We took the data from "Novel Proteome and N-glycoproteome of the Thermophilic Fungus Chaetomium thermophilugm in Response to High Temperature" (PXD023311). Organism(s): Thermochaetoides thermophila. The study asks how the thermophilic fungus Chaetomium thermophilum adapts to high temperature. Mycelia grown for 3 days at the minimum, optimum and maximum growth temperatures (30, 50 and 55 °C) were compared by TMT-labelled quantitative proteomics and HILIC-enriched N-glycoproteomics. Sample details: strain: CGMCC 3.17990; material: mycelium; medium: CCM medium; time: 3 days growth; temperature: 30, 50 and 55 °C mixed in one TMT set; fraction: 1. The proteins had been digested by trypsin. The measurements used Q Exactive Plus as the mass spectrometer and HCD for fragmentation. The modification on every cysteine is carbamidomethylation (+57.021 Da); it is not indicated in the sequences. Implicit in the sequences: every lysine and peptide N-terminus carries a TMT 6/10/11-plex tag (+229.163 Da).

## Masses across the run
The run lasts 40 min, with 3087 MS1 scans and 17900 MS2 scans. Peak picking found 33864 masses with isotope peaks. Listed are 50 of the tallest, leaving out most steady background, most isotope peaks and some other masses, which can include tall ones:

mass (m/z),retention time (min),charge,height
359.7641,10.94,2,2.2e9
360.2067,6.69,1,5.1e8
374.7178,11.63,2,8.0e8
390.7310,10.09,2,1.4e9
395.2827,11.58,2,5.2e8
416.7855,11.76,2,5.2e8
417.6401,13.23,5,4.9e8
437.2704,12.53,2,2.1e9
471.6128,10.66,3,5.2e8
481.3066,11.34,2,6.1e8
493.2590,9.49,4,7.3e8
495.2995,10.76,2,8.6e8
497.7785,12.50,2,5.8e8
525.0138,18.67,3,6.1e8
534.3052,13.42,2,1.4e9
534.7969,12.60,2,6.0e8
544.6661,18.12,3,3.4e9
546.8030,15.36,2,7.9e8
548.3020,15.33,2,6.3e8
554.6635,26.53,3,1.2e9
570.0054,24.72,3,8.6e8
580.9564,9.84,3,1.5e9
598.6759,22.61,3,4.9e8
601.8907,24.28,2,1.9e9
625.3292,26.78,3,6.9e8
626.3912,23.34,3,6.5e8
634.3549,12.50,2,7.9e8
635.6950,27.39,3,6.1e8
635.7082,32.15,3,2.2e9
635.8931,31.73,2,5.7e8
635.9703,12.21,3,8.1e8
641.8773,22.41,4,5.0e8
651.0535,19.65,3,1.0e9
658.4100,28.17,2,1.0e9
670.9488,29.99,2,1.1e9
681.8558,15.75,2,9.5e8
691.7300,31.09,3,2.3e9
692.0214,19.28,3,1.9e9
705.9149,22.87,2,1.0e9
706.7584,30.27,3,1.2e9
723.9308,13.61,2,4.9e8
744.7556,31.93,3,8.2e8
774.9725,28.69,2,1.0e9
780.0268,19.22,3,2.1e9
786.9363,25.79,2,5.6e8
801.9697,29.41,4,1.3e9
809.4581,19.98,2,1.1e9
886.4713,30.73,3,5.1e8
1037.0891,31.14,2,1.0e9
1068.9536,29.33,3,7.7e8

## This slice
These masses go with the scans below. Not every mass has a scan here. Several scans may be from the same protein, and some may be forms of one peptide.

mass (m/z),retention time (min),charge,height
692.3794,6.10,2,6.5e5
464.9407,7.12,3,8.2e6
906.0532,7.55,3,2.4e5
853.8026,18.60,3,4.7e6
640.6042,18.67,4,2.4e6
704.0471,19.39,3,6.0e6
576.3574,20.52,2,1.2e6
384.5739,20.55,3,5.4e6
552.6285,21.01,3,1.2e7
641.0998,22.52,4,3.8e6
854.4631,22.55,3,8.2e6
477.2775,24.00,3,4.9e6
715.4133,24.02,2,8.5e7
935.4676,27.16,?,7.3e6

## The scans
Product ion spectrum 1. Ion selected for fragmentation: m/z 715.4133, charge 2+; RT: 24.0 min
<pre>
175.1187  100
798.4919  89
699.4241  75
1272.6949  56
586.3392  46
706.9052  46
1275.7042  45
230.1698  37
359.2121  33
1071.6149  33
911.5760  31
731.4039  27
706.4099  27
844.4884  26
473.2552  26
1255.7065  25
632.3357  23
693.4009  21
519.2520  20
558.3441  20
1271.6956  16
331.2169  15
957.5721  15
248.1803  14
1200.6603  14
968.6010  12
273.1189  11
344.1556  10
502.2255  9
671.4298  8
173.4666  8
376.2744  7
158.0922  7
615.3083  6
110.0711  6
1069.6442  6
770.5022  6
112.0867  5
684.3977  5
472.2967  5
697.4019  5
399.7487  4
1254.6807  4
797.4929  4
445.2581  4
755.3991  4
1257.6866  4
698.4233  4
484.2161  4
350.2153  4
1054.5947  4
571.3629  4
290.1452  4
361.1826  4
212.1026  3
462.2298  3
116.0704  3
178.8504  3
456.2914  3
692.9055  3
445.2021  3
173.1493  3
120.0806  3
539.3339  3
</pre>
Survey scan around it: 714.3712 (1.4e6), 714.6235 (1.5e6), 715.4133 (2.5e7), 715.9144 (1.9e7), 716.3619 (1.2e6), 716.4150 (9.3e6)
Ions assigned: y1 +R at 175.1187 | y2 +D at 290.1452 | y3 +A at 361.1826 | y4 +T at 462.2298 | y5 +G at 519.2520 | y6 +I at 632.3357 | y7 +V at 731.4039 | y8 +L at 844.4884 | y9 +L at 957.5721 | y10 +N at 1071.6149 | b1 +E at 359.2121 | b2 +N at 473.2552 | b3 +L at 586.3392 | b4 +L at 699.4241 | b5 +V at 798.4919 | b6 +I at 911.5760 | b7 +G at 968.6010 | b8 +T at 1069.6442 | b10 +AD at 1255.7065 | y1-NH3 at 158.0922 | y2-NH3 at 273.1189 | y3-NH3 at 344.1556 | y4-NH3 at 445.2021 | y5-NH3 at 502.2255 | y6-NH3 at 615.3083 | y10-NH3 at 1054.5947 | a1 at 331.2169 | a2 at 445.2581 | a3 at 558.3441 | a4 at 671.4298 | a5 at 770.5022 | p-H2O 2+ at 706.4099 | p-NH3 2+ at 706.9052 | Imm-R-NH3 at 112.0867 | cleaved tag at 230.1698
Shortlist:
#1 ENLLVIGTADR - 0.99
From: mRNA export factor GLE2 (GLE2, G0SEA3, Chaetomium thermophilum)

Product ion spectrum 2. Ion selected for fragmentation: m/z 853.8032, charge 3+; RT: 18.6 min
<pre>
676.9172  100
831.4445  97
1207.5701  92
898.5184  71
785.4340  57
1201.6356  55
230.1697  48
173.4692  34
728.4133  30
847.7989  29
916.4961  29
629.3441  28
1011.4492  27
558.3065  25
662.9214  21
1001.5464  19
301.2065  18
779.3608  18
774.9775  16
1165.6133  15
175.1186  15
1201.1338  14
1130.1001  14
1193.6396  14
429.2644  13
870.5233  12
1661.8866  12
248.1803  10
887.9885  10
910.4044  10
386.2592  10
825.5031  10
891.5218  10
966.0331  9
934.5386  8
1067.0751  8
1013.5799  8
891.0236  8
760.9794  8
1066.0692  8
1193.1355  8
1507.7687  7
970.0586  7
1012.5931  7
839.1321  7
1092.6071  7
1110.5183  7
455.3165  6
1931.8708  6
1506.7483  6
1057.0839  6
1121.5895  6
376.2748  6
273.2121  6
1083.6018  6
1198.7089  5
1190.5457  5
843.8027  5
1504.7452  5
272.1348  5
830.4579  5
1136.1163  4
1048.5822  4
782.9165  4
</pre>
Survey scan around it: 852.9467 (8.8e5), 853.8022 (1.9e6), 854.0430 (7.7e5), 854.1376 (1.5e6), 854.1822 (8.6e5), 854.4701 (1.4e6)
Ions assigned: y1 +R at 175.1186 | y8 at 779.3608 | y9 +M at 910.4044 | y10 +T at 1011.4492 | y11 +V at 1110.5183 | y12 +P at 1207.5701 | y13 2+ +K at 782.9165 | y14 +P at 1661.8866 | y14 2+ at 831.4445 | y15 2+ +L at 887.9885 | y16 2+ +G at 916.4961 | y17 2+ +V at 966.0331 | y18 2+ +A at 1001.5464 | y19 2+ +E at 1066.0692 | y20 2+ +Q at 1130.1001 | b1 +A at 301.2065 | b2 +Q at 429.2644 | b3 +E at 558.3065 | b4 +A at 629.3441 | b5 +V at 728.4133 | b6 +G at 785.4340 | b7 +L at 898.5184 | b9 2+ +PK at 676.9172 | b11 2+ +PV at 774.9775 | b12 2+ +T at 825.5031 | b13 2+ +M at 891.0236 | b14 2+ +S at 934.5386 | b15 2+ +A at 970.0586 | b16 2+ +S at 1013.5799 | b17 2+ +S at 1057.0839 | b18 2+ +A at 1092.6071 | b19 2+ +S at 1136.1163 | b20 2+ +N at 1193.1355 | y2-NH3 at 272.1348 | y12-NH3 at 1190.5457 | y20-NH3 2+ at 1121.5895 | b17-NH3 2+ at 1048.5822 | b18-H2O 2+ at 1083.6018 | a1 at 273.2121 | a7 at 870.5233 | p-H2O 3+ at 847.7989 | PK internal at 455.3165 | cleaved tag at 230.1697 | b13 2+ iso1 at 891.5218 | b20 2+ iso1 at 1193.6396
Shortlist:
#1 AQEAVGLPKPVTMSASSASNR - 0.99
From: GDP-mannose transporter (CTHT_0023930, G0S534, Chaetomium thermophilum)

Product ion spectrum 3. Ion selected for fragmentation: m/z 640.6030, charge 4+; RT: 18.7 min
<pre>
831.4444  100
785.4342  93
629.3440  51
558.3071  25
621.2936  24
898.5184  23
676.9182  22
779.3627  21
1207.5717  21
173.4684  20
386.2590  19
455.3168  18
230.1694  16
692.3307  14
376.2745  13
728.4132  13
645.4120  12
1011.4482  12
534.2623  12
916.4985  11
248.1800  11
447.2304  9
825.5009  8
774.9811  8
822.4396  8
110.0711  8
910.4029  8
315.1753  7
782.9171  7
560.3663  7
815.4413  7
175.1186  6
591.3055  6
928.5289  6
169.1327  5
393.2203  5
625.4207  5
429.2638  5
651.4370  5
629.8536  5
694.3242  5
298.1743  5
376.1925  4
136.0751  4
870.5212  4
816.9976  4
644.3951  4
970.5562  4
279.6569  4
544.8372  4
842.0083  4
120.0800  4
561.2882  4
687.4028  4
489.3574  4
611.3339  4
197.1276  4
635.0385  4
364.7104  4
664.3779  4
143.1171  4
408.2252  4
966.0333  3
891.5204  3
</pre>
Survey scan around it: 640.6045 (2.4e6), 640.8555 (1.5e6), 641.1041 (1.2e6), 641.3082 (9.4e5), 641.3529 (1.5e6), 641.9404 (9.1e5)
The same neutral mass as scan 2, at another charge and at about the same time. Shared peaks include scan 2's y8, y9, y10, y12, y13 2+, y14 2+, y16 2+ and y17 2+.
Ions assigned: y1 +R at 175.1186 | y3 +SN at 376.1925 | y4 +A at 447.2304 | y5 +S at 534.2623 | y6 +S at 621.2936 | y7 +A at 692.3307 | y8 +S at 779.3627 | y9 +M at 910.4029 | y10 +T at 1011.4482 | y12 +PV at 1207.5717 | y13 2+ +K at 782.9171 | y14 2+ +P at 831.4444 | y16 2+ +GL at 916.4985 | y16 3+ at 611.3339 | y17 2+ +V at 966.0333 | b2 +AQ at 429.2638 | b3 +E at 558.3071 | b4 +A at 629.3440 | b5 +V at 728.4132 | b6 +G at 785.4342 | b7 +L at 898.5184 | b9 2+ +PK at 676.9182 | b11 2+ +PV at 774.9811 | b12 2+ +T at 825.5009 | y14-H2O 2+ at 822.4396 | a7 at 870.5212 | PV-CO internal at 169.1327 | PV internal at 197.1276 | PVT internal at 298.1743 | PK internal at 455.3168 | GLPK internal at 625.4207 | PKPV internal at 651.4370 | cleaved tag at 230.1694
Shortlist:
#1 AQEAVGLPKPVTMSASSASNR - 0.99
From: GDP-mannose transporter (CTHT_0023930, G0S534, Chaetomium thermophilum)

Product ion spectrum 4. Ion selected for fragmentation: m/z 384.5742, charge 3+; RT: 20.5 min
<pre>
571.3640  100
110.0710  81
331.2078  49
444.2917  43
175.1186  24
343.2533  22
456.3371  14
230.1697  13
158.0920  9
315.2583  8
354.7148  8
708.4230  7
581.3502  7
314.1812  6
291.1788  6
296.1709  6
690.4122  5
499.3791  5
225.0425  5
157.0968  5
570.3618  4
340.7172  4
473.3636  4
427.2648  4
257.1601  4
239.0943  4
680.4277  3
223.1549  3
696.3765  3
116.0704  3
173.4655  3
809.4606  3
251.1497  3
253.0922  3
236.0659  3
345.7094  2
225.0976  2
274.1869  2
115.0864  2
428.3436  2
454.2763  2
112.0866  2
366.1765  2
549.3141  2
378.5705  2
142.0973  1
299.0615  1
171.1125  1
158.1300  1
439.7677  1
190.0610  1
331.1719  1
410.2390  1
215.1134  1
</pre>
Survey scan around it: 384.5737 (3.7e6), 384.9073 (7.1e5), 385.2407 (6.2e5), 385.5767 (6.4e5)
Ions assigned: y1 +R at 175.1186 | y2 +V at 274.1869 | y3 +G at 331.2078 | y4 +L at 444.2917 | y5 +H at 581.3502 | y5 2+ at 291.1788 | y6 +D at 696.3765 | y7 +L at 809.4606 | b1 +L at 343.2533 | b2 +L at 456.3371 | b3 +D at 571.3640 | b4 +H at 708.4230 | b4 2+ at 354.7148 | b6 2+ +LG at 439.7677 | y1-NH3 at 158.0920 | y2-NH3 at 257.1601 | y3-NH3 at 314.1812 | y4-NH3 at 427.2648 | b4-H2O at 690.4122 | b4-H2O 2+ at 345.7094 | a1 at 315.2583 | a2 at 428.3436 | a4 at 680.4277 | p-H2O 3+ at 378.5705 | GV internal at 157.0968 | LG internal at 171.1125 | HL-CO internal at 223.1549 | DH-CO internal at 225.0976 | HL internal at 251.1497 | DH internal at 253.0922 | LDH internal at 366.1765 | Imm-H at 110.0710 | Imm-R-NH3 at 112.0866 | cleaved tag at 230.1697
Shortlist:
#1 LLDHLGVR - 0.99
From: Homoserine O-acetyltransferase-like protein (CTHT_0004280, G0RZU9, Chaetomium thermophilum)

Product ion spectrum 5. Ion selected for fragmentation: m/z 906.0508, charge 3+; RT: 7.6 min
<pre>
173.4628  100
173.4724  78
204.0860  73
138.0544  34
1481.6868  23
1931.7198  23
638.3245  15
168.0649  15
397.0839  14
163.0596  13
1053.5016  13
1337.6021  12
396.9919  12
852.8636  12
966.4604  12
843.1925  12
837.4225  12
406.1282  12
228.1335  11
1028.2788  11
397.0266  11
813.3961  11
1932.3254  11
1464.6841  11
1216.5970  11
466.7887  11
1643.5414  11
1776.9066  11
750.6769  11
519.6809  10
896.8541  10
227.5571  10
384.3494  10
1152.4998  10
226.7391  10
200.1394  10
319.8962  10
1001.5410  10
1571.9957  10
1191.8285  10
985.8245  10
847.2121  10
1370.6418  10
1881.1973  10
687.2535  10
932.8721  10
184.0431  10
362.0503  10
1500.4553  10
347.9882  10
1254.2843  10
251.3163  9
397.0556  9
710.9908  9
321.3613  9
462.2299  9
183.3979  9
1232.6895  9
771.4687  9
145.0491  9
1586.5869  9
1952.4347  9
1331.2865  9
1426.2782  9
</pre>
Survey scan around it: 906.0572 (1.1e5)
Ions assigned: nothing assigned
Shortlist: unknown

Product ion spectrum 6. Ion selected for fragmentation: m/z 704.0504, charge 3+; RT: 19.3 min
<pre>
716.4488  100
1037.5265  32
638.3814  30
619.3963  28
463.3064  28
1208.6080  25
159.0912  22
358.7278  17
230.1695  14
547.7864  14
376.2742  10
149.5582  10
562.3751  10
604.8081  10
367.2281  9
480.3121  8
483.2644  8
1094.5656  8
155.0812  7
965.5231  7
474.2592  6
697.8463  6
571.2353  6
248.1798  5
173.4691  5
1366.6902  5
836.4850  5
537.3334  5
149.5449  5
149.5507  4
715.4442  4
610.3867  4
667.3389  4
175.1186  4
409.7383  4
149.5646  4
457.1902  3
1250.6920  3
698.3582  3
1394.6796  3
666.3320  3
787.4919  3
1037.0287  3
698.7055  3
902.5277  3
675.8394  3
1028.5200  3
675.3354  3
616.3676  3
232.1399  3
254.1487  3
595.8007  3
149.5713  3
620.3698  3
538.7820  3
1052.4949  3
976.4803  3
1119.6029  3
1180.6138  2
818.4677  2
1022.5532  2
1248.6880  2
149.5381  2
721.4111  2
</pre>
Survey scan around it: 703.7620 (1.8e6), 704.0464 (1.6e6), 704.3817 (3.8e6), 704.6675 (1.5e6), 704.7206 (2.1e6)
Ions assigned: y1 +K at 376.2742 | y2 +S at 463.3064 | y3 +V at 562.3751 | y4 +G at 619.3963 | y5 +P at 716.4488 | y5 2+ at 358.7278 | y6 +W at 902.5277 | b1 +H at 367.2281 | b2 +I at 480.3121 | b3 +G at 537.3334 | b4 +T at 638.3814 | b6 +PT at 836.4850 | b7 +E at 965.5231 | b7 2+ at 483.2644 | b8 +E at 1094.5656 | b8 2+ at 547.7864 | b9 +N at 1208.6080 | b9 2+ at 604.8081 | b10 +W at 1394.6796 | b10 2+ at 697.8463 | b4-H2O at 620.3698 | b6-H2O at 818.4677 | b6-H2O 2+ at 409.7383 | b7-H2O 2+ at 474.2592 | b8-H2O 2+ at 538.7820 | b9-H2O 2+ at 595.8007 | a4 at 610.3867 | a9 at 1180.6138 | a10 at 1366.6902 | PG internal at 155.0812 | PGV internal at 254.1487 | PTEE internal at 457.1902 | PTEEN internal at 571.2353 | Imm-W at 159.0912 | cleaved tag at 230.1695
Shortlist:
#1 HIGTPTEENWPGVSK - 0.99
From: Protein kinase domain-containing protein (CTHT_0061570, G0SFC6, Chaetomium thermophilum)

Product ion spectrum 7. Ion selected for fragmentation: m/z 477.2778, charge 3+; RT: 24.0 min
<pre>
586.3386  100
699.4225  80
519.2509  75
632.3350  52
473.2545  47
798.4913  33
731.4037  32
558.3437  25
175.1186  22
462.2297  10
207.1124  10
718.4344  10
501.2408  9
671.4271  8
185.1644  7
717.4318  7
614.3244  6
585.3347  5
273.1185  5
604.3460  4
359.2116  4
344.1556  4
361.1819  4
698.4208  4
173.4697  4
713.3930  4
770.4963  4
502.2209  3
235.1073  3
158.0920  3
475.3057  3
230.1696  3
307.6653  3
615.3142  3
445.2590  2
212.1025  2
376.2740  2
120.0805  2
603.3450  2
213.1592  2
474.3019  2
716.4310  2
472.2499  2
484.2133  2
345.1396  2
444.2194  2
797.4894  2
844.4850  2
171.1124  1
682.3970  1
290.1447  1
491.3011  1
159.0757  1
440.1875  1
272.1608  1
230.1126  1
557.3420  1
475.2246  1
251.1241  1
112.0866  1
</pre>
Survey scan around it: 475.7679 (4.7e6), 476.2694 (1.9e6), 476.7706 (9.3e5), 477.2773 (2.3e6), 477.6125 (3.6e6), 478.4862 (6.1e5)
The same neutral mass as scan 1, in a different charge state and at about the same time. Recurring here: scan 1's y1, y2, y3, y4, y5, y6, y7 and y8.
Ions assigned: y1 +R at 175.1186 | y2 +D at 290.1447 | y3 +A at 361.1819 | y4 +T at 462.2297 | y5 +G at 519.2509 | y6 +I at 632.3350 | y7 +V at 731.4037 | y8 +L at 844.4850 | b1 +E at 359.2116 | b2 +N at 473.2545 | b3 +L at 586.3386 | b4 +L at 699.4225 | b5 +V at 798.4913 | y1-NH3 at 158.0920 | y2-NH3 at 273.1185 | y3-NH3 at 344.1556 | y4-H2O at 444.2194 | y5-H2O at 501.2408 | y5-NH3 at 502.2209 | y5-H2O 2+ at 251.1241 | y6-H2O at 614.3244 | y6-NH3 at 615.3142 | y6-H2O 2+ at 307.6653 | y7-H2O at 713.3930 | b4-NH3 at 682.3970 | a2 at 445.2590 | a3 at 558.3437 | a4 at 671.4271 | a5 at 770.4963 | GT internal at 159.0757 | IG internal at 171.1124 | LV-CO internal at 185.1644 | GTA-H2O internal at 212.1025 | LV internal at 213.1592 | GTA internal at 230.1126 | IGT internal at 272.1608 | GTAD internal at 345.1396 | Imm-R-NH3 at 112.0866 | cleaved tag at 230.1696
Shortlist:
#1 ENLLVIGTADR - 0.99
From: mRNA export factor GLE2 (GLE2, G0SEA3, Chaetomium thermophilum)

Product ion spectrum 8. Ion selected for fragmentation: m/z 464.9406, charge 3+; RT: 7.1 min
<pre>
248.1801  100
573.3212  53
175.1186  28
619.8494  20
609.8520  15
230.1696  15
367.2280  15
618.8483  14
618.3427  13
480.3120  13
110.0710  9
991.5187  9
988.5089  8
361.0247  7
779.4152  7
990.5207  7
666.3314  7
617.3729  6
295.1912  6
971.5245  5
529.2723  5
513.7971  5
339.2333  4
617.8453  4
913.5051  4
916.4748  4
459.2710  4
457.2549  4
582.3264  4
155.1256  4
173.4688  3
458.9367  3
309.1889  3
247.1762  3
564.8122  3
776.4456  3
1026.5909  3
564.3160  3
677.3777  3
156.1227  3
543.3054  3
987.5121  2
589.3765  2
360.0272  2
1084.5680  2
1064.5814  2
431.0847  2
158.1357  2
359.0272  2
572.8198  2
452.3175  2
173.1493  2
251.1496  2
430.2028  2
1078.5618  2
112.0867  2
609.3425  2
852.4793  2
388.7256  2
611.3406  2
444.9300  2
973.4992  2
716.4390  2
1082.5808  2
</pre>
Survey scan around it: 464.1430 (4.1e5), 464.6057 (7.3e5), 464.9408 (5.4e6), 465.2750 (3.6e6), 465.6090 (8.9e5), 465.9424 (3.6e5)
Ions assigned: nothing assigned
Shortlist: unassigned

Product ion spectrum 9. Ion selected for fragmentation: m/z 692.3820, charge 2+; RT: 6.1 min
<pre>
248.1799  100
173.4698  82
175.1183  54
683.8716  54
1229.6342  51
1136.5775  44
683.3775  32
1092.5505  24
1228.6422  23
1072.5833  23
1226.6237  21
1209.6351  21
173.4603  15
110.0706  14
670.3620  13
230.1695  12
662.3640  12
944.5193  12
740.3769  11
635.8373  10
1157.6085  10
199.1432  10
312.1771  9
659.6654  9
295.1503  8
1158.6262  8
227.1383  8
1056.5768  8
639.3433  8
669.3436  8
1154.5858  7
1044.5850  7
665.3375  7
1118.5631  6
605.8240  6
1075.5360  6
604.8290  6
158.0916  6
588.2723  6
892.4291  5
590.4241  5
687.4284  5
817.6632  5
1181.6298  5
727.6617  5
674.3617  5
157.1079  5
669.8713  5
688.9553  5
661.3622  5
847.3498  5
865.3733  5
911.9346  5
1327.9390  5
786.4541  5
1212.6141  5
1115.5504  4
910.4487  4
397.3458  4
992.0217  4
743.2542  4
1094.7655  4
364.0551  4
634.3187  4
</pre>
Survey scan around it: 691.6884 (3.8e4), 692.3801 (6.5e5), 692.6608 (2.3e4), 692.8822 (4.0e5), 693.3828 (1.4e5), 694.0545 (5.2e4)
Ions assigned: nothing assigned
Shortlist: no confident match

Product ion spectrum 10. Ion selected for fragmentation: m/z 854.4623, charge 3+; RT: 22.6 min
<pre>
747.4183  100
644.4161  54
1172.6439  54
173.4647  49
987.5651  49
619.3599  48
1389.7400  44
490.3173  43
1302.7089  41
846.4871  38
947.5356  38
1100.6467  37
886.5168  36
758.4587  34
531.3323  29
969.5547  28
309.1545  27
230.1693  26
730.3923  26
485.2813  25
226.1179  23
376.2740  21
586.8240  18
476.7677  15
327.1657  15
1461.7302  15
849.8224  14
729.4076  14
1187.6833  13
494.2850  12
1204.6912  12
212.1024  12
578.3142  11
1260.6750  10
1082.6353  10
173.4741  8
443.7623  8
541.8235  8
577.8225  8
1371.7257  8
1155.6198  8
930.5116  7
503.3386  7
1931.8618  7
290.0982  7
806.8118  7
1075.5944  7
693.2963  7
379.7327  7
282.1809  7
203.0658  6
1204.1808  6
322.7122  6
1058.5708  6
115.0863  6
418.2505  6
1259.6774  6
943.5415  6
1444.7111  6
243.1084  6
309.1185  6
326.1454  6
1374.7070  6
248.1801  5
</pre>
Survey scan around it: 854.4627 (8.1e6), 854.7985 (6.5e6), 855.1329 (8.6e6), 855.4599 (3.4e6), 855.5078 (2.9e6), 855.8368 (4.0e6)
Ions assigned: y1 +K at 376.2740 | y2 +N at 490.3173 | y3 +E at 619.3599 | y4 +Q at 747.4183 | y5 +V at 846.4871 | y6 +T at 947.5356 | y7 +Q at 1075.5944 | y8 +P at 1172.6439 | y8 2+ at 586.8240 | y9 +S at 1259.6774 | y10 +D at 1374.7070 | y11 +S at 1461.7302 | b2 +TS at 418.2505 | b3 +L at 531.3323 | b4 +L at 644.4161 | b5 +N at 758.4587 | b6 +Q at 886.5168 | b7 +T at 987.5651 | b8 +I at 1100.6467 | b9 +S at 1187.6833 | b10 +D at 1302.7089 | b11 +S at 1389.7400 | y4-H2O at 729.4076 | y4-NH3 at 730.3923 | y6-NH3 at 930.5116 | y7-NH3 at 1058.5708 | y8-NH3 at 1155.6198 | y8-H2O 2+ at 577.8225 | y8-NH3 2+ at 578.3142 | y11-NH3 at 1444.7111 | b7-H2O at 969.5547 | b8-H2O at 1082.6353 | b11-H2O at 1371.7257 | a3 at 503.3386 | SD internal at 203.0658 | PQ internal at 226.1179 | NQ internal at 243.1084 | SDS internal at 290.0982 | PQT-H2O internal at 309.1545 | PQT internal at 327.1657 | cleaved tag at 230.1693
Shortlist:
#1 TSLLNQTISDSPQTVQENK - 0.99
From: Uncharacterized protein (CTHT_0055160, G0SBX7, Chaetomium thermophilum)

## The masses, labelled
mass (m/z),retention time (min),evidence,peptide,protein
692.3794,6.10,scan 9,not assigned,-
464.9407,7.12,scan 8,not assigned,-
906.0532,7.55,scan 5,not assigned,-
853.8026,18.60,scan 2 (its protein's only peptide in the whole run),AQEAVGLPKPVTMSASSASNR,GDP-mannose transporter (G0S534) (rests on one peptide)
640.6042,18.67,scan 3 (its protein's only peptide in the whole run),AQEAVGLPKPVTMSASSASNR,GDP-mannose transporter (G0S534) (rests on one peptide)
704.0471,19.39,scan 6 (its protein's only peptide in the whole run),HIGTPTEENWPGVSK,Protein kinase domain-containing protein (G0SFC6) (rests on one peptide)
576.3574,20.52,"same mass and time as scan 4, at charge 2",LLDHLGVR,Homoserine O-acetyltransferase-like protein (G0RZU9)
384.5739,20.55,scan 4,LLDHLGVR,Homoserine O-acetyltransferase-like protein (G0RZU9)
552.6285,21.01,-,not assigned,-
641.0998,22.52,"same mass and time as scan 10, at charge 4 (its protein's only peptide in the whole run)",TSLLNQTISDSPQTVQENK,Uncharacterized protein (G0SBX7) (rests on one peptide)
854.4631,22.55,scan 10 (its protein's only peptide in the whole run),TSLLNQTISDSPQTVQENK,Uncharacterized protein (G0SBX7) (rests on one peptide)
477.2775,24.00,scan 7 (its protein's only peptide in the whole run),ENLLVIGTADR,GLE2 (rests on one peptide)
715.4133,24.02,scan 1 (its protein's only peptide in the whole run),ENLLVIGTADR,GLE2 (rests on one peptide)
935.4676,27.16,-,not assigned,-